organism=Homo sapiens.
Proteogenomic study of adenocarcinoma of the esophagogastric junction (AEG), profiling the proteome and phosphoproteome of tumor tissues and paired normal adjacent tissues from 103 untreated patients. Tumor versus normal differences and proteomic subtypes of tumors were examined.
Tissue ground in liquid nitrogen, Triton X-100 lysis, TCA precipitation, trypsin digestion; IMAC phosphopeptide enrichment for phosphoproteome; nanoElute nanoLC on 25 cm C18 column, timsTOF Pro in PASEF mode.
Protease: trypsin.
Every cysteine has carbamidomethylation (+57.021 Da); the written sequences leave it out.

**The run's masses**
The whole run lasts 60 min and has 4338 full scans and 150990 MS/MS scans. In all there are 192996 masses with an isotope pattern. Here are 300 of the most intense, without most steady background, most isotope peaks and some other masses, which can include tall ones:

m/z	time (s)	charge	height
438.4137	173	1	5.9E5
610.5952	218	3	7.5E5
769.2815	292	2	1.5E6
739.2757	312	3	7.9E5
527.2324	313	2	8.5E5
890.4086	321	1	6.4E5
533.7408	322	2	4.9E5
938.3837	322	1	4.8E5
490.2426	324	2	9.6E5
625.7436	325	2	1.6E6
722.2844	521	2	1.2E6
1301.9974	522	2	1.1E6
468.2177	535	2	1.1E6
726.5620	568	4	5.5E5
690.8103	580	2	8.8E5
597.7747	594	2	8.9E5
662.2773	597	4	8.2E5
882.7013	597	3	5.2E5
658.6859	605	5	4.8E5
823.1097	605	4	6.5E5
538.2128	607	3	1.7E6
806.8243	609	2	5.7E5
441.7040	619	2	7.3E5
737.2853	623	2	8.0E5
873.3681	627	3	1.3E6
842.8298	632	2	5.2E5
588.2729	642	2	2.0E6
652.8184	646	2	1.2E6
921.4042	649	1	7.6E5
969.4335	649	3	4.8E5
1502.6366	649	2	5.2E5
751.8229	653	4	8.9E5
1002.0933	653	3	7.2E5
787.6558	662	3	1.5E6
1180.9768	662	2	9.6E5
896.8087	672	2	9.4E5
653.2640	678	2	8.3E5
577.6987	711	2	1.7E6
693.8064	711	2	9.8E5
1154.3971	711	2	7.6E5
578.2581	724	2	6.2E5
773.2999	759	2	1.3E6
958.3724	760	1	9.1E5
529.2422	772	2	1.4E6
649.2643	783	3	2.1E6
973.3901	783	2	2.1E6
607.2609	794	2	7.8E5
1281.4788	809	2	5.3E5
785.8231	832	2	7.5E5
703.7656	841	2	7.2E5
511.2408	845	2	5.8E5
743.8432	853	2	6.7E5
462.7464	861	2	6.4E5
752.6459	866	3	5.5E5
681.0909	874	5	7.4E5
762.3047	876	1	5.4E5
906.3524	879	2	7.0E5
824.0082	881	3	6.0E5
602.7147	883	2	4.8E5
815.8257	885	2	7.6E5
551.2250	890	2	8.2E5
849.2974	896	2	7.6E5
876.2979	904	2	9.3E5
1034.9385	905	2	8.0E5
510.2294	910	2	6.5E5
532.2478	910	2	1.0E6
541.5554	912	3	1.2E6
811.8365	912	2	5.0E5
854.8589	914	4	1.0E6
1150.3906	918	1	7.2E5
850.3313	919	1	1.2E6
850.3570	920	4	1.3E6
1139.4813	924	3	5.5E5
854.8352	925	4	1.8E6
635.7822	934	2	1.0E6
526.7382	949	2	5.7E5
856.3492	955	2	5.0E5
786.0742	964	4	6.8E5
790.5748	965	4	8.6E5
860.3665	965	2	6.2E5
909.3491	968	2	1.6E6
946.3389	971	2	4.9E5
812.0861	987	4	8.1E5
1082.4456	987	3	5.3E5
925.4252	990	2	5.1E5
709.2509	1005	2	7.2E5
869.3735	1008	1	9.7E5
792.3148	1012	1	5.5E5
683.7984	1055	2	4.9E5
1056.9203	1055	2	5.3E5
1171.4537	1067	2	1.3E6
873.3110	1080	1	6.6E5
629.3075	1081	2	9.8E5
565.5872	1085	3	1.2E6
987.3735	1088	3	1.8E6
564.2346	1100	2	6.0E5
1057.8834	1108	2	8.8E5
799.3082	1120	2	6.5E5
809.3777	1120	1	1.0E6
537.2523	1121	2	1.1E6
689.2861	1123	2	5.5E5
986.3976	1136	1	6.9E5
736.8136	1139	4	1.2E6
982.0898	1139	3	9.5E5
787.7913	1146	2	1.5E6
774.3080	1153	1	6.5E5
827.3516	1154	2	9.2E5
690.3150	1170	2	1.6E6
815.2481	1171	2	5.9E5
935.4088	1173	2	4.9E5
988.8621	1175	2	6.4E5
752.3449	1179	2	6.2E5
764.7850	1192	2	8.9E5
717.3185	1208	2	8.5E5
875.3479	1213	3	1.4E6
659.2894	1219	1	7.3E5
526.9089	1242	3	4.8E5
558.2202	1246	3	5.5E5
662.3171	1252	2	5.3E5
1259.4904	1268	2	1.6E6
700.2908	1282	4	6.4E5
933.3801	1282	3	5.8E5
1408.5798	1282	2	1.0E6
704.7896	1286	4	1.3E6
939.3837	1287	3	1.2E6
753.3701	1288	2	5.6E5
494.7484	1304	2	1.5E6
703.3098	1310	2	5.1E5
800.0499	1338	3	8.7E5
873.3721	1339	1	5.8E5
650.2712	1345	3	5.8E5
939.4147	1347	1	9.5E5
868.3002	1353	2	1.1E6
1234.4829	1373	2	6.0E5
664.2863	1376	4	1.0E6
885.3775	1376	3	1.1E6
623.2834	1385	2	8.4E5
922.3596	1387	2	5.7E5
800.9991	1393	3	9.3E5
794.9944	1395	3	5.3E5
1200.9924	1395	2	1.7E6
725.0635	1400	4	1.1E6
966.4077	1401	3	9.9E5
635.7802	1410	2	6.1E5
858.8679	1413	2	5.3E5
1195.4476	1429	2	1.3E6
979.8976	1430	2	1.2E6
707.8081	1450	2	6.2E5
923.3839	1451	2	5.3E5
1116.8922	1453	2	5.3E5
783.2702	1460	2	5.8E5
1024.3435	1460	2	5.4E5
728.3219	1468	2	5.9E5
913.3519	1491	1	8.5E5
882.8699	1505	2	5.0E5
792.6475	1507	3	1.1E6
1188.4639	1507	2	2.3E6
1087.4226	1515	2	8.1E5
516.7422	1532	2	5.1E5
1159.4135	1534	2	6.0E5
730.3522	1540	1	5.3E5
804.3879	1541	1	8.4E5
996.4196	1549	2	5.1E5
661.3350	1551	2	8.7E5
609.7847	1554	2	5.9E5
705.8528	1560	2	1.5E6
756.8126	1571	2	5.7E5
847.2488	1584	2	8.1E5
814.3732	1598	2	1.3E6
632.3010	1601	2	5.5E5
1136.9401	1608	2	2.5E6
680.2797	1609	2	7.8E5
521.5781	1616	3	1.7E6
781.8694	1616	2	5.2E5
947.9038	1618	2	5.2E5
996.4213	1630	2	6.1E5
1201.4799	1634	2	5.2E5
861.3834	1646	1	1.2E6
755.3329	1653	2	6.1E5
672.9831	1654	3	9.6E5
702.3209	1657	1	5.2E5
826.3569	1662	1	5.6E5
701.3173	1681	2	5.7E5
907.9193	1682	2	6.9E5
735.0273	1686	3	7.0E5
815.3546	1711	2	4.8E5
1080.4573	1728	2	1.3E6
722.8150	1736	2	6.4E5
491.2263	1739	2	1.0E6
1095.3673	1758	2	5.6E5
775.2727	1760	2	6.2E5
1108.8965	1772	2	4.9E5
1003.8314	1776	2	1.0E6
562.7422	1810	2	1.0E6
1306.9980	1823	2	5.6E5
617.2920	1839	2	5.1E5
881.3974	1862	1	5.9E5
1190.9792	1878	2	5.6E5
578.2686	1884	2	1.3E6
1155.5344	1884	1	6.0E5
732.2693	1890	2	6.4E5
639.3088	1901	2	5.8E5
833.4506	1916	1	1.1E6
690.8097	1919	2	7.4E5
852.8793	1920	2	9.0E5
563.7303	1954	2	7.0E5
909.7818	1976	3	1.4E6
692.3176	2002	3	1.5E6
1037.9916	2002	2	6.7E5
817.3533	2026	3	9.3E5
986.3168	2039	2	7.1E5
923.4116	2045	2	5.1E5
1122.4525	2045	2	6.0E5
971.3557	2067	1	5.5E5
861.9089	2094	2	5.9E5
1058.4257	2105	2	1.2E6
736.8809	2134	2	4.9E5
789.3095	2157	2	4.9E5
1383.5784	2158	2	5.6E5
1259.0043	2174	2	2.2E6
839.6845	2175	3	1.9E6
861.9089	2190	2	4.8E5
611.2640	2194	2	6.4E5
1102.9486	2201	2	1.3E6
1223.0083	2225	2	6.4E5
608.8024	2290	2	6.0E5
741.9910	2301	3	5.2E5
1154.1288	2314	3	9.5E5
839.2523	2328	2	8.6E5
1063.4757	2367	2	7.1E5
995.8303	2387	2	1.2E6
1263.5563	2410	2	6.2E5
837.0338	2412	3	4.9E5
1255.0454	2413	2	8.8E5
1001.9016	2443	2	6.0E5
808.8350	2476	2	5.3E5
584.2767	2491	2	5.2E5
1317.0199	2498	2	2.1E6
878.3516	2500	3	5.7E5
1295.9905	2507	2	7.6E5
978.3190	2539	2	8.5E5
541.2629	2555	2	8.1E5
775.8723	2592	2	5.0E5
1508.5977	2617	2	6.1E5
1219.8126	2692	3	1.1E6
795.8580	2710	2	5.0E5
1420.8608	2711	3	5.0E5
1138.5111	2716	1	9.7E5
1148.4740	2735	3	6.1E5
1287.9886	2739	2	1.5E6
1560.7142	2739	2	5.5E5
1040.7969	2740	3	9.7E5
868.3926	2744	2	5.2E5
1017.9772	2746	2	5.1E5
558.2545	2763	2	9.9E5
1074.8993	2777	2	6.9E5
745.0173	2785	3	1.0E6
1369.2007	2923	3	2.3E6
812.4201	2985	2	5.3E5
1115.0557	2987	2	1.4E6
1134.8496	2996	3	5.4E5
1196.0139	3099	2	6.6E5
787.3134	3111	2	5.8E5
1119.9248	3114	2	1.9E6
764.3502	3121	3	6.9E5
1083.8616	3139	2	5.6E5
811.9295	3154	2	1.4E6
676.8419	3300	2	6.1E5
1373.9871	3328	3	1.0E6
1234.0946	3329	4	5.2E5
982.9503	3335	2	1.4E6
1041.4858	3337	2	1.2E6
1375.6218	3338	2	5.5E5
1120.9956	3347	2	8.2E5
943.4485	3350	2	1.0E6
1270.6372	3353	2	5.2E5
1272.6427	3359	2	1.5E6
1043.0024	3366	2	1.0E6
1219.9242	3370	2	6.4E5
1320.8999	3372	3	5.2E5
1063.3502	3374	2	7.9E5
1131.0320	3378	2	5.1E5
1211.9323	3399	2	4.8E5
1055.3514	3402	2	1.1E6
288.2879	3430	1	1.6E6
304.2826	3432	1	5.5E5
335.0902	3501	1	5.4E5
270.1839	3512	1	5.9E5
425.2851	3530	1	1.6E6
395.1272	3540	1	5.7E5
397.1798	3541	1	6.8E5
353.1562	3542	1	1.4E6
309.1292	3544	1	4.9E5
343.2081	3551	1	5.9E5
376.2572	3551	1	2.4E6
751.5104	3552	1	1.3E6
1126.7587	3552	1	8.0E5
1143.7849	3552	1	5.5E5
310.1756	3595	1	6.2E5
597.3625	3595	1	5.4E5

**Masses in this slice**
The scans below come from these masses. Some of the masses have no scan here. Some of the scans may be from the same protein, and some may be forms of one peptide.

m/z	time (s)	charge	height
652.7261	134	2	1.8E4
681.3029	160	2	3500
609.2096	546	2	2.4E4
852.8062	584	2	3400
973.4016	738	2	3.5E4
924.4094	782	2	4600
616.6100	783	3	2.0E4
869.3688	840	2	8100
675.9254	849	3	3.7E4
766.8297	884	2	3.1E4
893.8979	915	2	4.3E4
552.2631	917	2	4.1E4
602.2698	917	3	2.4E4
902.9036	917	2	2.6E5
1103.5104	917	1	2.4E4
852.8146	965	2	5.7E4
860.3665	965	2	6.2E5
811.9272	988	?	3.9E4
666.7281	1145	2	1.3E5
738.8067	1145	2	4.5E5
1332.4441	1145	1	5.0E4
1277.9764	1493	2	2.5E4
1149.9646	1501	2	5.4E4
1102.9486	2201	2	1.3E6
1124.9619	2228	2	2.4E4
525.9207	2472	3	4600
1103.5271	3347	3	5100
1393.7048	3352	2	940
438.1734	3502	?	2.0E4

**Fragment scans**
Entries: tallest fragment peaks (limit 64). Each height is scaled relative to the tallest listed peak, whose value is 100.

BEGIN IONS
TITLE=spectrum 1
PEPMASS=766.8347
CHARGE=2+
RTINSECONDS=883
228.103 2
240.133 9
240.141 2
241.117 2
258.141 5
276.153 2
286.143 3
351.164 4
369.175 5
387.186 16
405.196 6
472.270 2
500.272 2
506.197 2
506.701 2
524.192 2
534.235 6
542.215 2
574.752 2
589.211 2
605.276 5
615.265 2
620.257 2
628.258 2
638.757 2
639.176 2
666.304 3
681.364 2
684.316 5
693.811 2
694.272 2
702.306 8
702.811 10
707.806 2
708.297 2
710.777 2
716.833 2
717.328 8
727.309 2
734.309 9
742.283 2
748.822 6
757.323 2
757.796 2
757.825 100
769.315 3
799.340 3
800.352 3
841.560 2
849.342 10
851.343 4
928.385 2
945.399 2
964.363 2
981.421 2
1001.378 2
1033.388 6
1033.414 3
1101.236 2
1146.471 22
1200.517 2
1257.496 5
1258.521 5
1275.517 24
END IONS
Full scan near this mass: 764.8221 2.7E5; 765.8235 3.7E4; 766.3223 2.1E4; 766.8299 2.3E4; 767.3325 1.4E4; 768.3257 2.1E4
Putative IDs:
#1 EKEIS(-18.01)DDEAEEEK, 90%
Marked peaks:
- 240.13: b2-H2O
- 241.12: b2-NH3
- 258.14: b2
- 276.15: y2
- 369.18: b3-H2O
- 387.19: b3
- 405.20: y3
- 472.27: a4
- 500.27: b4
- 534.24: y4
- 605.28: y5
- 620.26: b11-H2O^2+
- 666.30: b6-H2O
- 684.32: b6
- 702.31: y12^2+
- 702.81: y12^2+ 13C
- 734.31: y6
- 757.83: parent-H2O^2+
- 799.34: b7
- 849.34: y7
- 928.39: b8
- 964.36: y8
- 981.42: b9-H2O
- 1033.39: y9
- 1146.47: y10
- 1257.50: b11
- 1275.52: y11

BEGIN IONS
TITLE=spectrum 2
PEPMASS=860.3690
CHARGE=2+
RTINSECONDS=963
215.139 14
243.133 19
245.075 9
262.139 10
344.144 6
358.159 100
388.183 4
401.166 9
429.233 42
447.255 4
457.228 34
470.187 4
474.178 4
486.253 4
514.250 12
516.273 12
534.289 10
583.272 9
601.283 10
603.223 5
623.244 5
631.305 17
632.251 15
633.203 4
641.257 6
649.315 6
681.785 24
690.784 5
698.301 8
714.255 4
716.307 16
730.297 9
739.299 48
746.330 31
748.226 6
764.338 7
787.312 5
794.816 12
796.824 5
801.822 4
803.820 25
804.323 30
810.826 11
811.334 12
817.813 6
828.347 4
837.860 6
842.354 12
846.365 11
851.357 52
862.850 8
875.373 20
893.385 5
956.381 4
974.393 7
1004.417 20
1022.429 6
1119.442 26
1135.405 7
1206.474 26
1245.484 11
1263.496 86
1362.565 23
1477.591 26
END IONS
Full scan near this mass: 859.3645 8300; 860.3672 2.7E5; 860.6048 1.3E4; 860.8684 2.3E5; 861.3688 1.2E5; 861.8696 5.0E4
Putative IDs: unidentified

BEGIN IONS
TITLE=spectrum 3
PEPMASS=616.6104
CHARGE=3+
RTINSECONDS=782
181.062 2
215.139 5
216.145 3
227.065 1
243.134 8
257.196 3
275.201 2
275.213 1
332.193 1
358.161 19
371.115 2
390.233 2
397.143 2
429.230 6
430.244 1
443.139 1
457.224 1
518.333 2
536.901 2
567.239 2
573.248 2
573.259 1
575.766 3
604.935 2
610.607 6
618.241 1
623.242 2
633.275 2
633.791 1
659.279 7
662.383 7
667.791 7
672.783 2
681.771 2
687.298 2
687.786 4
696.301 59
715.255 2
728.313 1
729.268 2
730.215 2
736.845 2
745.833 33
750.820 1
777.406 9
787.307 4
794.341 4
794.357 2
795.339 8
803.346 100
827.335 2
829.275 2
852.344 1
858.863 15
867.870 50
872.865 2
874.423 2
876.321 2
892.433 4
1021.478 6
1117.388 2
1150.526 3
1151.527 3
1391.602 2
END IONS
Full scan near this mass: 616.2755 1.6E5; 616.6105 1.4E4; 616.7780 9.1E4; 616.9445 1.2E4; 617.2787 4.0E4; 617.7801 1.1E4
Putative IDs:
#1 IEDVGS(-18.01)DEEDDSGKDKK, 85%
#2 other, 15%
Marked peaks:
- 215.14: a2
- 243.13: b2
- 257.20: y2-H2O
- 275.21: y2
- 358.16: b3
- 390.23: y3
- 443.14: int(S(-18.01)DEE)
- 457.22: b4
- 518.33: y4
- 575.77: y10^2+
- 610.61: parent-H2O^3+
- 633.28: y11^2+
- 659.28: y12-NH3^2+
- 662.38: y6
- 667.79: y12^2+
- 687.30: y13-H2O^2+
- 687.79: y13-NH3^2+
- 696.30: y13^2+
- 745.83: y14^2+
- 777.41: y7
- 787.31: b15^2+
- 794.34: y15-H2O^2+
- 803.35: y15^2+
- 827.34: b8
- 858.86: y16-H2O^2+
- 867.87: y16^2+
- 874.42: y8-H2O
- 892.43: y8
- 1021.48: y9
- 1150.53: y10
- 1151.53: y10 13C
- 1391.60: y13

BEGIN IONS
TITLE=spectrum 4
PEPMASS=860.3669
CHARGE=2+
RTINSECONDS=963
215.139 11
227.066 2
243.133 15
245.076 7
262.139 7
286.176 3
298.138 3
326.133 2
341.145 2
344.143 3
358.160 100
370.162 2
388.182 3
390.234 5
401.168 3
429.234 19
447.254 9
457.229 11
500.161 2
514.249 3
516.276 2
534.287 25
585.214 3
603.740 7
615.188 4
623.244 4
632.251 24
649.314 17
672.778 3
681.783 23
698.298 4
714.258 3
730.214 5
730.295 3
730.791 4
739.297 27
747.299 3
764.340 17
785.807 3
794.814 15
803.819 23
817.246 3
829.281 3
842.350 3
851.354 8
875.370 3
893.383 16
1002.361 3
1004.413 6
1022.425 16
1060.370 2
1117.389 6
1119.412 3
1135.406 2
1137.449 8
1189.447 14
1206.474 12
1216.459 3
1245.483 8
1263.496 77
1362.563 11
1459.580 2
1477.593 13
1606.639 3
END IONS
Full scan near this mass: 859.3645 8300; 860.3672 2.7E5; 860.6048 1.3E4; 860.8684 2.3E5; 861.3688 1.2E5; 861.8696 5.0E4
Relative to scan 3, this peptide measures about 128.09 Da lighter. Shared peaks include that scan's b2, b3 and b4. Moved by the same mass: scan 3's y3 to 262.14 (y2 here), y4 to 390.23 (y3 here), y6 to 534.29 (y5 here), y7 to 649.31 (y6 here), y8 to 764.34 (y7 here).
Putative IDs:
#1 IEDVGS(-18.01)DEEDDSGKDK, 90%
Marked peaks:
- 215.14: a2
- 227.07: int(ED-H2O)
- 243.13: b2
- 245.08: int(ED)
- 262.14: y2
- 326.13: int(EDV-H2O)
- 341.15: int(DVGS(-18.01))
- 344.14: int(EDV)
- 358.16: b3
- 388.18: int(DSGK)
- 390.23: y3
- 401.17: int(EDVG)
- 429.23: a4
- 447.25: y4
- 457.23: b4
- 514.25: b5
- 516.28: y5-H2O
- 534.29: y5
- 603.74: y11^2+
- 623.24: y12-H2O^2+
- 632.25: y12^2+
- 649.31: y6
- 672.78: y13-H2O^2+
- 681.78: y13^2+
- 698.30: b7
- 730.30: y14-H2O^2+
- 730.79: y14-NH3^2+
- 739.30: y14^2+
- 764.34: y7
- 794.81: y15-H2O^2+
- 803.82: y15^2+
- 851.35: parent-H2O^2+
- 875.37: y8-H2O
- 893.38: y8
- 1004.41: y9-H2O
- 1022.43: y9
- 1137.45: y10
- 1189.45: y11-NH3
- 1206.47: y11
- 1245.48: y12-H2O
- 1263.50: y12
- 1362.56: y13
- 1459.58: y14-H2O
- 1477.59: y14
- 1606.64: y15

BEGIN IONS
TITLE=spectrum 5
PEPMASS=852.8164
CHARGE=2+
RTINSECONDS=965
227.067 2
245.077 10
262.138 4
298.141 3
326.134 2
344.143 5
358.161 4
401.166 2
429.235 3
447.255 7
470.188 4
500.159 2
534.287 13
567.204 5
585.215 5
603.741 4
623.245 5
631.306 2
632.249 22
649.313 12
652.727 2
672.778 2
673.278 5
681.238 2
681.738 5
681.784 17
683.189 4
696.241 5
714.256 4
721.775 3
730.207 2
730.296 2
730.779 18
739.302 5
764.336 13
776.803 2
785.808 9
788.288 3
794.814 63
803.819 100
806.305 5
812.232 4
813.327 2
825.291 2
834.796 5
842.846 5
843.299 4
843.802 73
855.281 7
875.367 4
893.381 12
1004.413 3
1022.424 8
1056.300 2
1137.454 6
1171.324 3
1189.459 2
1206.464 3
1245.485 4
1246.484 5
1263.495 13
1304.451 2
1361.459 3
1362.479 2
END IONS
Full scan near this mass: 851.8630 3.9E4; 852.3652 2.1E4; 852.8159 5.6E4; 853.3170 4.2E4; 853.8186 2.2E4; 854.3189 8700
Against scan 4, this peptide measures about 15.10 Da lighter. The two peak together, so the shorter may have broken off the longer in the ion source. Recurring here: scan 4's y2, y4, y5, y6, y7, y8, y9 and y10. Moved by the same mass: that scan's b7 to 683.19 (b6 here).
Putative IDs:
#1 EDVGS(+79.97)DEEDDSGKDK, 99%
Marked peaks:
- 227.07: b2-H2O
- 245.08: b2
- 262.14: y2
- 326.13: b3-H2O
- 344.14: b3
- 401.17: b4
- 447.26: y4
- 470.19: b5-H3PO4
- 534.29: y5
- 585.22: b6-H3PO4
- 603.74: y11-H3PO4^2+
- 631.31: y6-H2O
- 632.25: y12-H3PO4^2+
- 649.31: y6
- 652.73: y11^2+
- 681.24: y12^2+
- 681.78: y13-H3PO4^2+
- 683.19: b6
- 714.26: b7-H3PO4
- 730.78: y13^2+
- 739.30: y14-H3PO4^2+
- 764.34: y7
- 788.29: y14^2+
- 803.82: parent-H3PO4^2+
- 812.23: b7
- 843.30: b8-H3PO4
- 843.80: parent-H2O^2+
- 875.37: y8-H2O
- 893.38: y8
- 1004.41: y9-H2O
- 1022.42: y9
- 1056.30: b9
- 1137.45: y10
- 1171.32: b10
- 1206.46: y11-H3PO4
- 1263.50: y12-H3PO4
- 1304.45: y11
- 1361.46: y12

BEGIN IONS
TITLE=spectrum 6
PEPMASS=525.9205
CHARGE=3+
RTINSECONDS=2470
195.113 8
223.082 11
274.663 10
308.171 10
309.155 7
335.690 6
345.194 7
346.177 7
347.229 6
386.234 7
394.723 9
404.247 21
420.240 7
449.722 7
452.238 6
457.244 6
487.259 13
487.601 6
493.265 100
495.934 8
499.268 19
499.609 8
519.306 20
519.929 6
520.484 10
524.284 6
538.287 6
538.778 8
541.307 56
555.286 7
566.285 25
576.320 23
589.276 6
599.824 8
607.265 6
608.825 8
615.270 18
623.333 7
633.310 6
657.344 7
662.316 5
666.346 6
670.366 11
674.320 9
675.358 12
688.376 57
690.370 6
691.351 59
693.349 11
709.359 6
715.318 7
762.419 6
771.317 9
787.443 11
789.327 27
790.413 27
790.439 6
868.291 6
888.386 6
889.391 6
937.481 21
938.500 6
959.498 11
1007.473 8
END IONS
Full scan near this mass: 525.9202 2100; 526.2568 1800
Putative IDs:
#1 RPPS(+79.97)VGDVFHGISK, 99%
Marked peaks:
- 195.11: int(PP)
- 308.17: int(HGI)
- 335.69: y6-H2O^2+
- 346.18: b7-H3PO4^2+
- 347.23: y3
- 386.23: y4-H2O
- 404.25: y4
- 420.24: b4-H3PO4
- 493.27: parent-H3PO4^3+
- 519.31: b5-H3PO4
- 519.93: parent-H2O^3+
- 524.28: y5-NH3
- 541.31: y5
- 566.29: b11-H3PO4^2+
- 576.32: b6-H3PO4
- 615.27: b11^2+
- 666.35: b13-H3PO4^2+
- 670.37: y6-H2O
- 688.38: y6
- 691.35: b7-H3PO4
- 771.32: b7-H2O
- 787.44: y7
- 789.33: b7
- 790.41: b8-H3PO4
- 888.39: b8
- 889.39: b8 13C
- 937.48: b9-H3PO4
- 959.50: y9

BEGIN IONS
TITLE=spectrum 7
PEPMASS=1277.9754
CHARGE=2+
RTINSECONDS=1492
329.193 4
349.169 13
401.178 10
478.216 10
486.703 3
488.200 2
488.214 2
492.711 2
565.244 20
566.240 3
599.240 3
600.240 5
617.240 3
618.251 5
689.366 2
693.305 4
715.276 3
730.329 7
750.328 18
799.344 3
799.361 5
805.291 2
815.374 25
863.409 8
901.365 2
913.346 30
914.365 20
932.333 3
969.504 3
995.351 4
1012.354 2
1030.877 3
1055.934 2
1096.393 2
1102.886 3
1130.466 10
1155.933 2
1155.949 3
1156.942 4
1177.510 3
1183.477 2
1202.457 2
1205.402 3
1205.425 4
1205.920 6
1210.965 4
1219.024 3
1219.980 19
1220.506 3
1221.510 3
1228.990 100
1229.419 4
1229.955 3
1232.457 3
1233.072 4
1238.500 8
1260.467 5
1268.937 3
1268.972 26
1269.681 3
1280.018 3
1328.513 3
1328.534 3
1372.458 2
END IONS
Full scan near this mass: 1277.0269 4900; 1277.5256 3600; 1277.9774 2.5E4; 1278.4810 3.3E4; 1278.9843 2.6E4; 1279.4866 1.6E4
Putative IDs:
#1 ERDSELS(+79.97)DTDSGCCLGQSESDK, 85%
#2 ERDSELSDTDS(+79.97)GCCLGQSESDK, 5%
The site of the modification is ambiguous.
Marked peaks (first sequence):
- 349.17: y3
- 401.18: b3
- 478.22: y4
- 488.21: b4
- 565.24: y5
- 599.24: b5-H2O
- 693.31: y6
- 730.33: b6
- 750.33: y7
- 799.36: b7-H3PO4
- 863.41: y8
- 995.35: b8-NH3
- 1012.35: b8
- 1030.88: b18-NH3^2+
- 1096.39: b9-NH3
- 1130.47: b10-H3PO4
- 1155.93: b21-H3PO4^2+
- 1183.48: y10
- 1228.99: parent-H3PO4^2+
- 1268.97: parent-H2O^2+

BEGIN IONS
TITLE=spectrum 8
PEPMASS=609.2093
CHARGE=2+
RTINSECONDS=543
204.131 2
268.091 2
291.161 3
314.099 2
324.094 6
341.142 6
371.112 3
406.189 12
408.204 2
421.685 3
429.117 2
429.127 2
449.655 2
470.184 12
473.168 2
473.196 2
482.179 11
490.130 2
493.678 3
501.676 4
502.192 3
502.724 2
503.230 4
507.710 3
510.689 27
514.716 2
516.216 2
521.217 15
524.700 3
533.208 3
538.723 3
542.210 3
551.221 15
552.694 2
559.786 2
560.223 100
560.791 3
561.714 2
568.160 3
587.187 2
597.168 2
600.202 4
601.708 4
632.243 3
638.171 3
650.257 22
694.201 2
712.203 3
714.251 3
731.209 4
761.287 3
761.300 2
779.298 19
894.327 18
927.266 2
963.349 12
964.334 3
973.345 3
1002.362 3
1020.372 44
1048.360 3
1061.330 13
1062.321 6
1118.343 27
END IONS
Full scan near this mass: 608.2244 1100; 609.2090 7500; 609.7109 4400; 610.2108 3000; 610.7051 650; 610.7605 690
Putative IDs:
#1 VGS(+79.97)DEEDDSGK, 99%
Marked peaks:
- 204.13: y2
- 291.16: y3
- 324.09: b3
- 341.14: b4-H3PO4
- 406.19: y4
- 470.18: b5-H3PO4
- 482.18: y9-H3PO4^2+
- 510.69: y10-H3PO4^2+
- 521.22: y5
- 560.22: parent-H3PO4^2+
- 568.16: b5
- 600.20: parent-H2O^2+
- 632.24: y6-H2O
- 650.26: y6
- 714.25: b7-H3PO4
- 761.29: y7-H2O
- 779.30: y7
- 894.33: y8
- 927.27: b8
- 963.35: y9-H3PO4
- 1020.37: y10-H3PO4
- 1061.33: y9
- 1118.34: y10

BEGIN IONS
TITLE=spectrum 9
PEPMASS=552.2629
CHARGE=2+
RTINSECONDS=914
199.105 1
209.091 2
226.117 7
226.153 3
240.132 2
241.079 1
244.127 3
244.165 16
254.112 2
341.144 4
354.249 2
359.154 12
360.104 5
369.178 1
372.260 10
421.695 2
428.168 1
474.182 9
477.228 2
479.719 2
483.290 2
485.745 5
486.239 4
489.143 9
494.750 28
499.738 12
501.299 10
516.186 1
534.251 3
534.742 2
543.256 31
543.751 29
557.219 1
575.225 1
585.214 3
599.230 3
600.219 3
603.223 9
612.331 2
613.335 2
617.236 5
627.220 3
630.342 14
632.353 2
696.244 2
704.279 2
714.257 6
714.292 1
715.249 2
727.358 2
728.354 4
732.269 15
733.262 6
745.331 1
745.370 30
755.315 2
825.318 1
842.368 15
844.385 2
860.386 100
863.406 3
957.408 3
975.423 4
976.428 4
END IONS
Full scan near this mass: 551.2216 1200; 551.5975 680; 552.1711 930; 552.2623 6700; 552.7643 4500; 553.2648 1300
Putative IDs:
#1 DKDDEEKPK, 99%
Marked peaks:
- 226.12: b2-H2O
- 226.15: y2-H2O
- 244.13: b2
- 244.17: y2
- 341.14: b3-H2O
- 354.25: y3-H2O
- 359.15: b3
- 360.10: int(DDE)
- 372.26: y3
- 421.70: y7-H2O^2+
- 474.18: b4
- 483.29: y4-H2O
- 485.75: y8-H2O^2+
- 486.24: y8-NH3^2+
- 489.14: int(DDEE)
- 494.75: y8^2+
- 501.30: y4
- 543.26: parent-H2O^2+
- 543.75: parent-NH3^2+
- 575.23: a5
- 585.21: b5-H2O
- 603.22: b5
- 612.33: y5-H2O
- 630.34: y5
- 714.26: b6-H2O
- 715.25: b6-NH3
- 727.36: y6-H2O
- 728.35: y6-NH3
- 732.27: b6
- 745.37: y6
- 860.39: y7
- 957.41: b8

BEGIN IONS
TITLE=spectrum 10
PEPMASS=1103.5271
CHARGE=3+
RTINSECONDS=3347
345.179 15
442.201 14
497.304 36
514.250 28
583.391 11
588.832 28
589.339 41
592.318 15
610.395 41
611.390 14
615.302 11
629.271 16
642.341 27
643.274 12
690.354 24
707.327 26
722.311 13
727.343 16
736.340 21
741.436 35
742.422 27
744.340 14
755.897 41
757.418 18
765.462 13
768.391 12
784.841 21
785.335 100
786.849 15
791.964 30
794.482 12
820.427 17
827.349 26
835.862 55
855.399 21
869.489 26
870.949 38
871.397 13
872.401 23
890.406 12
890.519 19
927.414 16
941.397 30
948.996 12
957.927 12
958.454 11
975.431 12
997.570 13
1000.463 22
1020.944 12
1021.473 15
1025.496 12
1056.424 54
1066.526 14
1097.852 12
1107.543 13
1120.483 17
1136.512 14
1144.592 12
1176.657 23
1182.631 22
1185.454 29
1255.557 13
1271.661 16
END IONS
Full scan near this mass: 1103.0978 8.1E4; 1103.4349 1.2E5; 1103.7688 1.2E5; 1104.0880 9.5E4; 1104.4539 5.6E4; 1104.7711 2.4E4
Putative IDs:
#1 LAALQLMQQNASQLETPSSLENGGPSSLES(+79.97)K, 45%
#2 LAALQLMQQNASQLETPSSLENGGPSS(+79.97)LESK, 35%
#3 LAALQLMQQNASQLETPSSLENGGPS(+79.97)SLESK, 10%
The site of the modification is ambiguous.
Marked peaks (first sequence):
- 345.18: y3-H3PO4
- 442.20: int(QQNA)
- 497.30: b5
- 514.25: int(PSSLE)
- 610.40: b6
- 643.27: y5
- 741.44: b7
- 784.84: y15^2+
- 827.35: y7
- 869.49: b8
- 941.40: y9
- 1097.85: parent-NH3^3+
- 1107.54: y22-H3PO4^2+
- 1182.63: b11

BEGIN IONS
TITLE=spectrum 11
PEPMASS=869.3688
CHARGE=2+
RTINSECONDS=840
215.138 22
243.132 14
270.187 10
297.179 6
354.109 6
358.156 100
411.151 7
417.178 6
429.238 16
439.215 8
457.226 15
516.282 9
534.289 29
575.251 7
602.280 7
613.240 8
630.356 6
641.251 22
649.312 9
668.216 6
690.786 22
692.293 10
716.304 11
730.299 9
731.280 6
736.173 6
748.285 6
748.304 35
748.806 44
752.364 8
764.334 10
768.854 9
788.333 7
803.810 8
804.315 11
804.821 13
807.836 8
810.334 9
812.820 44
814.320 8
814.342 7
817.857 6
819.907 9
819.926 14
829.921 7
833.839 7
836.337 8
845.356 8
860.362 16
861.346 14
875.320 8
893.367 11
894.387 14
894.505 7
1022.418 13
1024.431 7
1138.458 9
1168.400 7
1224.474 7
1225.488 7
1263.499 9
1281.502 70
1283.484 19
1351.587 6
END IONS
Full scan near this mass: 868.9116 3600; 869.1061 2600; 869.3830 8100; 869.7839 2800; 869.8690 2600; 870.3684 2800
Against scan 4, the neutral mass is about 18.00 Da heavier. Recurring here: that scan's b2, b3, b4, y5, y6, y7, y8 and y9. Shifted by that mass, divided by the ion's charge: that scan's b7 to 716.30, y11 to 1224.47, y12 to 1281.50, y12^2+ to 641.25, y13^2+ to 690.79.
Putative IDs:
#1 IEDVGSDEEDDSGKDK, 99%
Marked peaks:
- 215.14: a2
- 243.13: b2
- 358.16: b3
- 429.24: y4-H2O
- 439.22: b4-H2O
- 457.23: b4
- 534.29: y5
- 641.25: y12^2+
- 649.31: y6
- 690.79: y13^2+
- 716.30: b7
- 748.30: y14^2+
- 748.81: y14^2+ 13C
- 764.33: y7
- 803.81: y15-H2O^2+
- 804.32: y15-NH3^2+
- 804.82: y15-NH3^2+ 13C
- 812.82: y15^2+
- 845.36: b8
- 860.36: parent-H2O^2+
- 893.37: y8
- 1022.42: y9
- 1224.47: y11
- 1225.49: y11 13C
- 1263.50: y12-H2O
- 1281.50: y12

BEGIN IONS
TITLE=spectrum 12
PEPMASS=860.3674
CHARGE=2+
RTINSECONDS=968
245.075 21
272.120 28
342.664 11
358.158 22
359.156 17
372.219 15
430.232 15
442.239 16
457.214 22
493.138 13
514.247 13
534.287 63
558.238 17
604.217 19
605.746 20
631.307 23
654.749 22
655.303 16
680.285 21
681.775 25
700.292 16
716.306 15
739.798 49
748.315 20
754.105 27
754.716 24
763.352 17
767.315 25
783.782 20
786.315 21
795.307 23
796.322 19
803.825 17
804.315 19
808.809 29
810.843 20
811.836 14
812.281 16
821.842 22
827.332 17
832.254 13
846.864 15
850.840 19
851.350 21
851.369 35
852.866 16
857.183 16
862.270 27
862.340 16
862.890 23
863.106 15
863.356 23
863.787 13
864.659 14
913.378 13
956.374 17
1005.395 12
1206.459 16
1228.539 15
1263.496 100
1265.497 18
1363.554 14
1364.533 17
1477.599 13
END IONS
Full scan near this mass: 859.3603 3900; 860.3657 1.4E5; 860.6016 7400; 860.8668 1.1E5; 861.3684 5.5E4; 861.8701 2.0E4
Same precursor as scan 4 and at about the same time. The peaks in common include scan 4's b3, b5, y5, y11, y12, y13^2+, y14 and y15^2+.
Putative IDs:
#1 IEDVGS(-18.01)DEEDDSGKDK, 65%
#2 IEDVGSD(-18.01)EEDDSGKDK, 10%
#3 IEDVGSDEEDD(-18.01)SGKDK, 5%
#4 other, 20%
The site of the modification is ambiguous.
Marked peaks (first sequence):
- 272.12: int(DVG)
- 358.16: b3
- 372.22: y3-H2O
- 430.23: y4-NH3
- 514.25: b5
- 534.29: y5
- 631.31: y6-H2O
- 680.29: b7-H2O
- 681.78: y13^2+
- 795.31: y15-NH3^2+
- 803.83: y15^2+
- 827.33: b8
- 851.35: parent-H2O^2+
- 956.37: b9
- 1005.40: y9-NH3
- 1206.46: y11
- 1263.50: y12
- 1477.60: y14

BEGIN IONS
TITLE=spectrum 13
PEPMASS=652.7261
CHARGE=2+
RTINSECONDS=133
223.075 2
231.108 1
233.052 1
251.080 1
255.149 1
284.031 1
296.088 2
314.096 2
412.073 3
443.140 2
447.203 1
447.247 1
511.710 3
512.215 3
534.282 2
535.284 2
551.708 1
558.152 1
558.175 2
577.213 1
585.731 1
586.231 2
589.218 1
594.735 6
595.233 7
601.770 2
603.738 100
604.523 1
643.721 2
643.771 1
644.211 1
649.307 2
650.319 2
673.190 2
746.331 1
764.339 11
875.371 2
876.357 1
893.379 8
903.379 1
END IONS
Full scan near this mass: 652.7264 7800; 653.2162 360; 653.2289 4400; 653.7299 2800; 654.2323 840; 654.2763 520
Compared with scan 5, this peptide measures about 400.18 Da lighter. The peaks in common include that scan's y4, y5, y6, y7 and y8.
Putative IDs:
#1 S(+79.97)DEEDDSGKDK, 99%
Marked peaks:
- 314.10: b3-H3PO4
- 412.07: b3
- 443.14: b4-H3PO4
- 447.20: y8^2+
- 447.25: y4
- 511.71: y9^2+
- 512.22: y9^2+ 13C
- 534.28: y5
- 558.18: b5-H3PO4
- 603.74: parent-H3PO4^2+
- 643.72: parent-H2O^2+
- 644.21: parent-NH3^2+
- 649.31: y6
- 673.19: b6-H3PO4
- 746.33: y7-H2O
- 764.34: y7
- 875.37: y8-H2O
- 876.36: y8-NH3
- 893.38: y8

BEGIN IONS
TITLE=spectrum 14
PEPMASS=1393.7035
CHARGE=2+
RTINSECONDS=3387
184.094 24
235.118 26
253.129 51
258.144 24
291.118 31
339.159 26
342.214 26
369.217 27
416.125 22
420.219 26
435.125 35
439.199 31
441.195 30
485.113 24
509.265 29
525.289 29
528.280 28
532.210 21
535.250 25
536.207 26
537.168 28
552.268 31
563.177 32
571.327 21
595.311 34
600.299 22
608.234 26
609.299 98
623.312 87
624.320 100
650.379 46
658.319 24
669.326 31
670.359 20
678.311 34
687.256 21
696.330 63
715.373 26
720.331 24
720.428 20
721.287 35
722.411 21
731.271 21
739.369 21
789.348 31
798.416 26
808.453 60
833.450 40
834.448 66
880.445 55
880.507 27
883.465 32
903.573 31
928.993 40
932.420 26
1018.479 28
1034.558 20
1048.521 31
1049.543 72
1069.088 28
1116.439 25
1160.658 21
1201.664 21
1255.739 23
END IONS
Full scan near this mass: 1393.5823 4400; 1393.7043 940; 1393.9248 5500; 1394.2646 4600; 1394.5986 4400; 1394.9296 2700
Putative IDs:
#1 NS(+79.97)PTGLAPLPALSPAALSPAALSPASTPH, 85%
#2 NSPT(+79.97)GLAPLPALSPAALSPAALSPASTPH, 5%
The site of the modification is ambiguous.
Marked peaks (first sequence):
- 235.12: y2-H2O
- 253.13: y2
- 439.20: b5-H3PO4
- 537.17: b5
- 552.27: b6-H3PO4
- 609.30: y6
- 623.31: b7-H3PO4
- 678.31: y7-H2O
- 696.33: y7
- 721.29: b7
- 833.45: b9-H3PO4
- 880.45: y9
- 1069.09: y23^2+
- 1201.66: b13-H3PO4

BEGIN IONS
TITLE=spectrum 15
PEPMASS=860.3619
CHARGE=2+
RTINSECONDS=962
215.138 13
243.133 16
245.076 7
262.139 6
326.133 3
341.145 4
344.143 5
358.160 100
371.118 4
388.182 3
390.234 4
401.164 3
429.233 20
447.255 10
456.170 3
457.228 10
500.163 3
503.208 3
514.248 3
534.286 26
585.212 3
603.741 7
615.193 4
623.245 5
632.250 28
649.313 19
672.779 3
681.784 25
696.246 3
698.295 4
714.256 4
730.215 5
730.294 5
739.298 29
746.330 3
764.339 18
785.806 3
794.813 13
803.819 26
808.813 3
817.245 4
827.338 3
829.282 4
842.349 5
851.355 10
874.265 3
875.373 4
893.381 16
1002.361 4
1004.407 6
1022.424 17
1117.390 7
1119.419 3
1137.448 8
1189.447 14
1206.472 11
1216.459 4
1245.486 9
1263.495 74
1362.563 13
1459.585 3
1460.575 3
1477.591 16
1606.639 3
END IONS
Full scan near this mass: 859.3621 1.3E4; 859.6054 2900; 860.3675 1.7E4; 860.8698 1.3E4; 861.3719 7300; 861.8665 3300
The same precursor as scan 4 and at about the same time. The peaks in common include scan 4's y12, y12^2+, y13, y13^2+, y14, y14^2+, y15 and y15^2+.
Putative IDs:
#1 IEDVGS(-18.01)DEEDDSGKDK, 90%
Marked peaks:
- 215.14: a2
- 243.13: b2
- 245.08: int(ED)
- 262.14: y2
- 326.13: int(EDV-H2O)
- 341.15: int(DVGS(-18.01))
- 344.14: int(EDV)
- 358.16: b3
- 371.12: int(GS(-18.01)DE)
- 388.18: int(DSGK)
- 390.23: y3
- 401.16: int(EDVG)
- 429.23: a4
- 447.26: y4
- 457.23: b4
- 503.21: y9-NH3^2+
- 514.25: b5
- 534.29: y5
- 603.74: y11^2+
- 623.25: y12-H2O^2+
- 632.25: y12^2+
- 649.31: y6
- 672.78: y13-H2O^2+
- 681.78: y13^2+
- 698.30: b7
- 730.29: y14-H2O^2+
- 739.30: y14^2+
- 746.33: y7-H2O
- 764.34: y7
- 794.81: y15-H2O^2+
- 803.82: y15^2+
- 827.34: b8
- 851.36: parent-H2O^2+
- 875.37: y8-H2O
- 893.38: y8
- 1004.41: y9-H2O
- 1022.42: y9
- 1137.45: y10
- 1189.45: y11-NH3
- 1206.47: y11
- 1245.49: y12-H2O
- 1263.50: y12
- 1362.56: y13
- 1459.59: y14-H2O
- 1477.59: y14
- 1606.64: y15

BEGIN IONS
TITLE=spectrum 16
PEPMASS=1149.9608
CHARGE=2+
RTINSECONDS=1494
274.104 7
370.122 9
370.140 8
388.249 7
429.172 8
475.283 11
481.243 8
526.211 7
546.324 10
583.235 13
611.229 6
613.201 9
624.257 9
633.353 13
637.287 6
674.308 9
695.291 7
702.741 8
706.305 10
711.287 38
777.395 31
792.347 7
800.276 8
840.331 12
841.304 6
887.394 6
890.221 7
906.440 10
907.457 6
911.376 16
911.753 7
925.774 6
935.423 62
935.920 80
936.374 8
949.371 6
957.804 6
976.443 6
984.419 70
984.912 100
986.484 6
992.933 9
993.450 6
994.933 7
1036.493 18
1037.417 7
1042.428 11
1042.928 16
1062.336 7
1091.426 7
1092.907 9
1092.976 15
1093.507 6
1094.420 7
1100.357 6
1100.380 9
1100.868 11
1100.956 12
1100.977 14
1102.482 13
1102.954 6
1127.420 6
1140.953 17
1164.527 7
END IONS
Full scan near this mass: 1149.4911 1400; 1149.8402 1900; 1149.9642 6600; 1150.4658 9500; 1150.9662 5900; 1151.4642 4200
Putative IDs:
#1 SEDPPGQEAGS(+79.97)EEEGSSASGLAK, 99%
Marked peaks:
- 274.10: int(EGS)
- 388.25: y4
- 475.28: y5
- 526.21: b5
- 546.32: y6
- 583.24: b6
- 633.35: y7
- 711.29: b7
- 777.40: y9
- 840.33: b8
- 906.44: y10
- 911.38: b9
- 935.42: y20-H3PO4^2+
- 935.92: y20-H3PO4^2+ 13C
- 984.42: y20^2+
- 984.91: y20^2+ 13C
- 992.93: y21-H3PO4^2+
- 1037.42: b11-H3PO4
- 1100.98: parent-H3PO4^2+
- 1140.95: parent-H2O^2+
- 1164.53: y12

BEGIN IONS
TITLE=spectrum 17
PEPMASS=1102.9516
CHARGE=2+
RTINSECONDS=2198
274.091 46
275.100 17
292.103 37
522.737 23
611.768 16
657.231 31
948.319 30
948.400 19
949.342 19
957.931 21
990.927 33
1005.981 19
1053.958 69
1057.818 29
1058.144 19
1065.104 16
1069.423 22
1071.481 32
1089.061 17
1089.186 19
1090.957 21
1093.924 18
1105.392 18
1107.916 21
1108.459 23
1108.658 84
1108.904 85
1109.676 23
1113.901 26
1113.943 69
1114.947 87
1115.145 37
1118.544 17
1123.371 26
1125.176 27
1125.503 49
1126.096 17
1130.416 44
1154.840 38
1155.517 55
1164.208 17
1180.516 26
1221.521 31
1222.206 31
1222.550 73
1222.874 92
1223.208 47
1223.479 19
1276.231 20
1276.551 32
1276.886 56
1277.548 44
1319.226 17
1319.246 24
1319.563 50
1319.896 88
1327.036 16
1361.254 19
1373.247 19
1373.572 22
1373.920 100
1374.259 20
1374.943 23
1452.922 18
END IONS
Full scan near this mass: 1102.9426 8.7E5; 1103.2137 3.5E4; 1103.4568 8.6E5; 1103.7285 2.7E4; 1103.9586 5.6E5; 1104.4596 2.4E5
Putative IDs: unknown

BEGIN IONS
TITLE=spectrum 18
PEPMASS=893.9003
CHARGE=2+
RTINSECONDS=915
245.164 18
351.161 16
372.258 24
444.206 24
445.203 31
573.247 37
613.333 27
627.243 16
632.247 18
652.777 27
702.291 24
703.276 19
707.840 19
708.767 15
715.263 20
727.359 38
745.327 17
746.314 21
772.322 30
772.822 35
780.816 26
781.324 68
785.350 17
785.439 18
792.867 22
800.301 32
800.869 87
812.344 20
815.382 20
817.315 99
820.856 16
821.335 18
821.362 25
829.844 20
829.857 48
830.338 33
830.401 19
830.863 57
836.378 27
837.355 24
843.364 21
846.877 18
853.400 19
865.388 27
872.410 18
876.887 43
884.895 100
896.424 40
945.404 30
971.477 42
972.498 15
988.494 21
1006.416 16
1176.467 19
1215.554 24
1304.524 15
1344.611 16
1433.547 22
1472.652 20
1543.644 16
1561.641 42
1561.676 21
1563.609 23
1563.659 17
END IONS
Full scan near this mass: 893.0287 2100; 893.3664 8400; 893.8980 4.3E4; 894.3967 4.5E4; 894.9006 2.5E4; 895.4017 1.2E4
Putative IDs: unknown

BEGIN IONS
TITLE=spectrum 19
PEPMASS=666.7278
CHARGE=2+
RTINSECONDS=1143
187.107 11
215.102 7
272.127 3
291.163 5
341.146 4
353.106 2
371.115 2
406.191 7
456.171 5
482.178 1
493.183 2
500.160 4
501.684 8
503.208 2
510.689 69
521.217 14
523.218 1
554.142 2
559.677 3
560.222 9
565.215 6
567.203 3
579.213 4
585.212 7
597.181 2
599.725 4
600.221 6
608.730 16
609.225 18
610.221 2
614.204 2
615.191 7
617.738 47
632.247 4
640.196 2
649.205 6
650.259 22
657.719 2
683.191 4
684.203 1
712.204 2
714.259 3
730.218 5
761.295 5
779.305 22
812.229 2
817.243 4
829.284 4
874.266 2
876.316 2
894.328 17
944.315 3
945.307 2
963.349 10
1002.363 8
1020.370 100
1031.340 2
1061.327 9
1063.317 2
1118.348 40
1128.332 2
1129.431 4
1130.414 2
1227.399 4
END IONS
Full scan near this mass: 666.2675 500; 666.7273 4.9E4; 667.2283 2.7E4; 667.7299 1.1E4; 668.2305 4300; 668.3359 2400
Against scan 8, this peptide measures about 115.04 Da heavier. Shared peaks include that scan's y3, y4, y5, y6, y7, y8, y9 and y10. Shifted by that mass: that scan's b5 to 683.19 (b6 here).
Putative IDs:
#1 DVGS(+79.97)DEEDDSGK, 99%
Marked peaks:
- 187.11: a2
- 215.10: b2
- 272.13: b3
- 291.16: y3
- 341.15: b4-H3PO4
- 406.19: y4
- 456.17: b5-H3PO4
- 482.18: y9-H3PO4^2+
- 503.21: y5-H2O
- 510.69: y10-H3PO4^2+
- 521.22: y5
- 554.14: b5
- 559.68: y10^2+
- 560.22: y11-H3PO4^2+
- 585.21: b6-H3PO4
- 617.74: parent-H3PO4^2+
- 632.25: y6-H2O
- 650.26: y6
- 657.72: parent-H2O^2+
- 683.19: b6
- 714.26: b7-H3PO4
- 761.30: y7-H2O
- 779.31: y7
- 812.23: b7
- 829.28: b8-H3PO4
- 876.32: y8-H2O
- 894.33: y8
- 944.32: b9-H3PO4
- 963.35: y9-H3PO4
- 1020.37: y10-H3PO4
- 1031.34: b10-H3PO4
- 1061.33: y9
- 1118.35: y10

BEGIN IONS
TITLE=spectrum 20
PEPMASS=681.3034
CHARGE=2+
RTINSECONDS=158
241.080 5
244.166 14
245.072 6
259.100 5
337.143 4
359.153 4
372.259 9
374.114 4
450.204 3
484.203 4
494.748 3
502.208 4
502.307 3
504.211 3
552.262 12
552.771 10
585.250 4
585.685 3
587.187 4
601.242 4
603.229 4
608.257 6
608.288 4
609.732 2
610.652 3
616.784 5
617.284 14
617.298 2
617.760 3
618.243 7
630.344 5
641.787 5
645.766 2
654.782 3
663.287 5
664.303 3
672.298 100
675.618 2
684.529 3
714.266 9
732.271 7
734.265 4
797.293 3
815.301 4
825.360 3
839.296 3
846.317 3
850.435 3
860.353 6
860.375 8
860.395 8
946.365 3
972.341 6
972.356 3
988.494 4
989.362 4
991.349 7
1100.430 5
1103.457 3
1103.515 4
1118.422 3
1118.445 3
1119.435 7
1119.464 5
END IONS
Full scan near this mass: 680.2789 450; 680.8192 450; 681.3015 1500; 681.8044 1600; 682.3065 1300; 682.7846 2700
Compared with scan 9, this peptide measures about 258.08 Da heavier. Shared peaks include scan 9's y2, y3, y5, y7 and y8^2+. Shifted by that mass: that scan's b2 to 502.21 (b4 here), b4 to 732.27 (b6 here).
Putative IDs:
#1 EEDKDDEEKPK, 99%
Marked peaks:
- 241.08: b2-H2O
- 244.17: y2
- 359.15: int(DKD)
- 372.26: y3
- 374.11: b3
- 484.20: b4-H2O
- 494.75: y8^2+
- 502.21: b4
- 552.26: y9^2+
- 608.26: b10^2+
- 616.78: y10^2+
- 630.34: y5
- 672.30: parent-H2O^2+
- 714.27: b6-H2O
- 732.27: b6
- 860.40: y7
- 972.34: b8-H2O
- 988.49: y8
- 1100.43: b9-H2O
- 1103.52: y9
- 1118.45: b9

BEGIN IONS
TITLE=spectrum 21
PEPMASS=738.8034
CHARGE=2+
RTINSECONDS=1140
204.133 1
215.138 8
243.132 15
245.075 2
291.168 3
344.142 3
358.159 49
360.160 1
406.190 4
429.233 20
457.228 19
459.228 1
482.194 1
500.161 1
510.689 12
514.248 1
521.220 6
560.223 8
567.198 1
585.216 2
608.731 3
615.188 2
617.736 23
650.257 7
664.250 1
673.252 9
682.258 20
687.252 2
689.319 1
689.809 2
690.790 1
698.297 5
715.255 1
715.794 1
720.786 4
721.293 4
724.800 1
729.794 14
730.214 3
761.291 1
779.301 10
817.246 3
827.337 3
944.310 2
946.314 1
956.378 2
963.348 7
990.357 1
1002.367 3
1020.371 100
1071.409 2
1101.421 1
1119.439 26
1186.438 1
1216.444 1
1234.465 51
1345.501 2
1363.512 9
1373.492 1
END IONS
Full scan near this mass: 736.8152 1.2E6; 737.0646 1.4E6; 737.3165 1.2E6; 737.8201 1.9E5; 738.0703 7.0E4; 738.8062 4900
Compared with scan 15, the neutral mass is about 243.12 Da lighter. Shared peaks include scan 15's b2, b3, b4, b5, b7 and b8. Moved by the same mass: scan 15's y4 to 204.13 (y2 here), y5 to 291.17 (y3 here), y6 to 406.19 (y4 here), y7 to 521.22 (y5 here), y8 to 650.26 (y6 here).
Putative IDs:
#1 IEDVGS(-18.01)DEEDDSGK, 75%
#2 IEDVGSD(-18.01)EEDDSGK, 15%
The site of the modification is ambiguous.
Marked peaks (first sequence):
- 204.13: y2
- 215.14: a2
- 243.13: b2
- 245.08: int(ED)
- 291.17: y3
- 344.14: int(EDV)
- 358.16: b3
- 406.19: y4
- 429.23: a4
- 457.23: b4
- 510.69: y10^2+
- 514.25: b5
- 521.22: y5
- 560.22: y11^2+
- 608.73: y12-H2O^2+
- 617.74: y12^2+
- 650.26: y6
- 673.25: y13-H2O^2+
- 682.26: y13^2+
- 698.30: b7
- 729.79: parent-H2O^2+
- 761.29: y7-H2O
- 779.30: y7
- 827.34: b8
- 946.31: y9-NH3
- 956.38: b9
- 963.35: y9
- 1002.37: y10-H2O
- 1020.37: y10
- 1071.41: b10
- 1101.42: y11-H2O
- 1119.44: y11
- 1186.44: b11
- 1216.44: y12-H2O
- 1234.47: y12
- 1345.50: y13-H2O
- 1363.51: y13

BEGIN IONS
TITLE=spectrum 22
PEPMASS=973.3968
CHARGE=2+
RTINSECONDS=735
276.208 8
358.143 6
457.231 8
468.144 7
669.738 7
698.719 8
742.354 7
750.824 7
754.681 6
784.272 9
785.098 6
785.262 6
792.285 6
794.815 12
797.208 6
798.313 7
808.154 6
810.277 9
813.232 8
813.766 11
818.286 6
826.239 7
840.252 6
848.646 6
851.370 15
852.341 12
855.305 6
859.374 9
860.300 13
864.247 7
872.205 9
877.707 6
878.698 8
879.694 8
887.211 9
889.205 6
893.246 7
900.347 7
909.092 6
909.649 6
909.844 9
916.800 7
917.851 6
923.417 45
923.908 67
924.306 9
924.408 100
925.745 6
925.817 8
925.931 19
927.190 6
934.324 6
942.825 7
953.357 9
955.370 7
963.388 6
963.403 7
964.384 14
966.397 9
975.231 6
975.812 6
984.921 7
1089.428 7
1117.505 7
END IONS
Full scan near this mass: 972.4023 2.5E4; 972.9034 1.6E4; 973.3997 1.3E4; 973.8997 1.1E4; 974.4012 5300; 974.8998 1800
Compared with scan 11, the neutral mass is about 208.06 Da heavier. Shared peaks include that scan's b4. Moved by the same mass, divided by the ion's charge: scan 11's y5 to 742.35 (y6 here), y14^2+ to 852.34 (y15^2+ here).
Putative IDs:
#1 IEDVGSDEEDDS(+79.97)GKDKK, 90%
Marked peaks:
- 457.23: b4
- 742.35: y6
- 851.37: b16-H3PO4^2+
- 852.34: y15^2+
- 900.35: b16^2+
- 924.41: parent-H3PO4^2+
- 1089.43: b10

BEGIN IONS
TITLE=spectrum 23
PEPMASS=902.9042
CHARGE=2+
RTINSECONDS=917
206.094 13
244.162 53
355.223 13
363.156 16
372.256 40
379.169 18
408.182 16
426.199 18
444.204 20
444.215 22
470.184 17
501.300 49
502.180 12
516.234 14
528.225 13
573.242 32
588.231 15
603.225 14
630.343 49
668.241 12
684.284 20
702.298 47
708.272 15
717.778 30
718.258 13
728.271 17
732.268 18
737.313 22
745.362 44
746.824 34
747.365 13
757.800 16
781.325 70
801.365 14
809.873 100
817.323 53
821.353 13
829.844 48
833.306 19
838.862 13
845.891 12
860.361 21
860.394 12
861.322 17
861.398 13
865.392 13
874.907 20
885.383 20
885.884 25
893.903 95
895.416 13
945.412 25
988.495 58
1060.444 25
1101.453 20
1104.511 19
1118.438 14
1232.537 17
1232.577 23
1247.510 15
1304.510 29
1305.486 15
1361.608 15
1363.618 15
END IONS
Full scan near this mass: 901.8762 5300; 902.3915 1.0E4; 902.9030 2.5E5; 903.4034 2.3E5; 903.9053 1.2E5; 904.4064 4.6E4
Compared with scan 20, the neutral mass is about 443.20 Da heavier. The peaks in common include that scan's y2, y3, y5, y7 and y8. Shifted by that mass, divided by the ion's charge: scan 20's b3 to 817.32 (b7 here), b4 to 945.41 (b8 here), b10^2+ to 829.84 (b14^2+ here).
Putative IDs:
#1 GEKEEEDKDDEEKPK, 99%
Marked peaks:
- 244.16: y2
- 372.26: y3
- 426.20: b4-H2O
- 444.20: b4
- 501.30: y4
- 573.24: b5
- 588.23: b10^2+
- 630.34: y5
- 684.28: b6-H2O
- 702.30: b6
- 708.27: b12-H2O^2+
- 737.31: y12-NH3^2+
- 745.36: y6
- 781.33: b13^2+
- 801.37: y13-NH3^2+
- 809.87: y13^2+
- 817.32: b7
- 821.35: b14-NH3^2+
- 829.84: b14^2+
- 860.39: y7
- 861.40: y7 13C
- 865.39: y14-H2O^2+
- 893.90: parent-H2O^2+
- 945.41: b8
- 988.50: y8
- 1060.44: b9
- 1232.58: y10
- 1304.51: b11
- 1361.61: y11

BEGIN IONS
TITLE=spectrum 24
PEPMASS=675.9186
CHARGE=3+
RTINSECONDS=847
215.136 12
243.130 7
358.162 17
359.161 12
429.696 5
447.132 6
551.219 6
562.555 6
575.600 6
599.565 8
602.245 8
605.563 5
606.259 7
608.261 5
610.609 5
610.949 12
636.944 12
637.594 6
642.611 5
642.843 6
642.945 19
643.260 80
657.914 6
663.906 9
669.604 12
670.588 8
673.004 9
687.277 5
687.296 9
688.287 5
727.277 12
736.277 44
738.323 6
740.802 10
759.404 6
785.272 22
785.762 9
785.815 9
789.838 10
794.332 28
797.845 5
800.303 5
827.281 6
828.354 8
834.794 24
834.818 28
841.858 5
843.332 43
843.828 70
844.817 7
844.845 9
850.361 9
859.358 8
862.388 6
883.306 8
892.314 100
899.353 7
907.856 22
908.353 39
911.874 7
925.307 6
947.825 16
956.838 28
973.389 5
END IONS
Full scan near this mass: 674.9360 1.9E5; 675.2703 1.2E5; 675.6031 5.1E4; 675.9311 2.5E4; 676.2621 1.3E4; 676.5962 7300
Relative to scan 3, this peptide measures about 177.92 Da heavier. Shared peaks include that scan's b2 and b3. Moved by the same mass, divided by the ion's charge: scan 3's y13^2+ to 785.27, y14^2+ to 834.79, y15^2+ to 892.31, y16^2+ to 956.84.
Putative IDs:
#1 IEDVGS(+79.97)DEEDDS(+79.97)GKDKK, 90%
Marked peaks:
- 215.14: a2
- 243.13: b2
- 358.16: b3
- 551.22: y9^2+
- 643.26: parent-H3PO4^3+
- 736.28: y13-H3PO4^2+
- 759.40: y7-H3PO4
- 785.27: y13^2+
- 785.82: y14-H3PO4^2+
- 827.28: b15-H3PO4^2+
- 834.79: y14^2+
- 843.33: y15-H3PO4^2+
- 843.83: y15-H3PO4^2+ 13C
- 883.31: y15-H2O^2+
- 892.31: y15^2+
- 907.86: y16-H3PO4^2+
- 908.35: y16-H3PO4^2+ 13C
- 925.31: b8
- 947.83: y16-H2O^2+
- 956.84: y16^2+

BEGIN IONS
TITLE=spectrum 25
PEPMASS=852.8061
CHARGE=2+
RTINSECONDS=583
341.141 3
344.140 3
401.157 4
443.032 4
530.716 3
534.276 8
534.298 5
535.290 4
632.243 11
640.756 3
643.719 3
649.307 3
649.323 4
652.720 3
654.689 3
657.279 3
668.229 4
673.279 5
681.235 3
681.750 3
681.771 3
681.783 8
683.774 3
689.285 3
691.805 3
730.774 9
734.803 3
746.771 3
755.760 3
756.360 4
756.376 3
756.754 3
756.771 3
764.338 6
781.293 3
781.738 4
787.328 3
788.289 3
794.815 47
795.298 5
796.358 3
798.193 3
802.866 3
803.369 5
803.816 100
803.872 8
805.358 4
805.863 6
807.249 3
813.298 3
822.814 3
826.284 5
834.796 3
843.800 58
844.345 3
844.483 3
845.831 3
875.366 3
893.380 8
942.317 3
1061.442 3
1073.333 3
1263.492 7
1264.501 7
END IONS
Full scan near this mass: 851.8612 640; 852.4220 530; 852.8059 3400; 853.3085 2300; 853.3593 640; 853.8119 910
Same precursor as scan 5, but 6 min earlier. Shared peaks include that scan's y5, y6, y7, y8, y11^2+, y12^2+, y13^2+ and y14^2+.
Putative IDs:
#1 EDVGS(+79.97)DEEDDSGKDK, 99%
Marked peaks:
- 344.14: b3
- 401.16: b4
- 534.30: y5
- 632.24: y12-H3PO4^2+
- 643.72: y11-H2O^2+
- 649.32: y6
- 652.72: y11^2+
- 681.24: y12^2+
- 681.78: y13-H3PO4^2+
- 730.77: y13^2+
- 764.34: y7
- 788.29: y14^2+
- 803.82: parent-H3PO4^2+
- 843.80: parent-H2O^2+
- 875.37: y8-H2O
- 893.38: y8
- 1073.33: b10-H3PO4
- 1263.49: y12-H3PO4
- 1264.50: y12-H3PO4 13C

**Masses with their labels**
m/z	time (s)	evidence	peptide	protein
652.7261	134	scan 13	S(+79.97)DEEDDSGKDK	HSP90AB1 (or a close relative)
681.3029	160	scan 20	EEDKDDEEKPK	HSP90AB1 (or a close relative)
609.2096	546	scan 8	VGS(+79.97)DEEDDSGK	HSP90AB1 (or a close relative)
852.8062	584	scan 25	EDVGS(+79.97)DEEDDSGKDK	HSP90AB1 (or a close relative)
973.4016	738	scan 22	IEDVGSDEEDDS(+79.97)GKDKK	HSP90AB1 (or a close relative)
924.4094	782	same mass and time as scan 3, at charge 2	IEDVGS(-18.01)DEEDDSGKDKK	HSP90AB1 (or a close relative)
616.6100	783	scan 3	IEDVGS(-18.01)DEEDDSGKDKK	HSP90AB1 (or a close relative)
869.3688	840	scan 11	IEDVGSDEEDDSGKDK	HSP90AB1 (or a close relative)
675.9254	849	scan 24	IEDVGS(+79.97)DEEDDS(+79.97)GKDKK	HSP90AB1 (or a close relative)
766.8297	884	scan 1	EKEIS(-18.01)DDEAEEEK	HSP90AB1
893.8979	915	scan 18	unknown	-
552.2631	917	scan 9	DKDDEEKPK	HSP90AB1 (or a close relative)
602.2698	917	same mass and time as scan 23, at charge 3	GEKEEEDKDDEEKPK	HSP90AB1 (or a close relative)
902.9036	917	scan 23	GEKEEEDKDDEEKPK	HSP90AB1 (or a close relative)
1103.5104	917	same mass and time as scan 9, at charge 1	DKDDEEKPK	HSP90AB1 (or a close relative)
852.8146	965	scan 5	EDVGS(+79.97)DEEDDSGKDK	HSP90AB1 (or a close relative)
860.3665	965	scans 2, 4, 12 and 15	IEDVGS(-18.01)DEEDDSGKDK	HSP90AB1 (or a close relative)
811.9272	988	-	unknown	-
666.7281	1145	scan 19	DVGS(+79.97)DEEDDSGK	HSP90AB1 (or a close relative)
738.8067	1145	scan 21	IEDVGS(-18.01)DEEDDSGK (site uncertain)	HSP90AB1 (or a close relative)
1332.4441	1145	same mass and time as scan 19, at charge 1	DVGS(+79.97)DEEDDSGK	HSP90AB1 (or a close relative)
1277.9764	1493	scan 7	ERDSELS(+79.97)DTDSGCCLGQSESDK (site uncertain)	UHRF1
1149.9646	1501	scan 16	SEDPPGQEAGS(+79.97)EEEGSSASGLAK	CLUH
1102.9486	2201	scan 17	unknown	-
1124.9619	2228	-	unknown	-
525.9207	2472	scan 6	RPPS(+79.97)VGDVFHGISK	FAM193A
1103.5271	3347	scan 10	LAALQLMQQNASQLETPSSLENGGPSSLES(+79.97)K (site uncertain)	CLUH
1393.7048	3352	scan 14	NS(+79.97)PTGLAPLPALSPAALSPAALSPASTPH (site uncertain)	FAM193A
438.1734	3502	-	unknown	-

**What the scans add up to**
- Scans 1, 3, 4, 5, 8, 9, 11, 12, 13, 15, 19, 20, 21, 22, 23, 24 and 25: 11 peptides of Heat shock protein HSP 90-beta (HSP90AB1, P08238). These scans cover residues 222-266 of its 724 residues. 10 of the peptides could also come from a close relative.
- Scans 6 and 14: 2 peptides of Protein FAM193A (FAM193A, P78312). These scans cover residues 639-652 and 665-693 of its 1265 residues.
- Scans 10 and 16: 2 peptides of Clustered mitochondria protein homolog (CLUH, O75153). These scans cover residues 623-676 of its 1309 residues.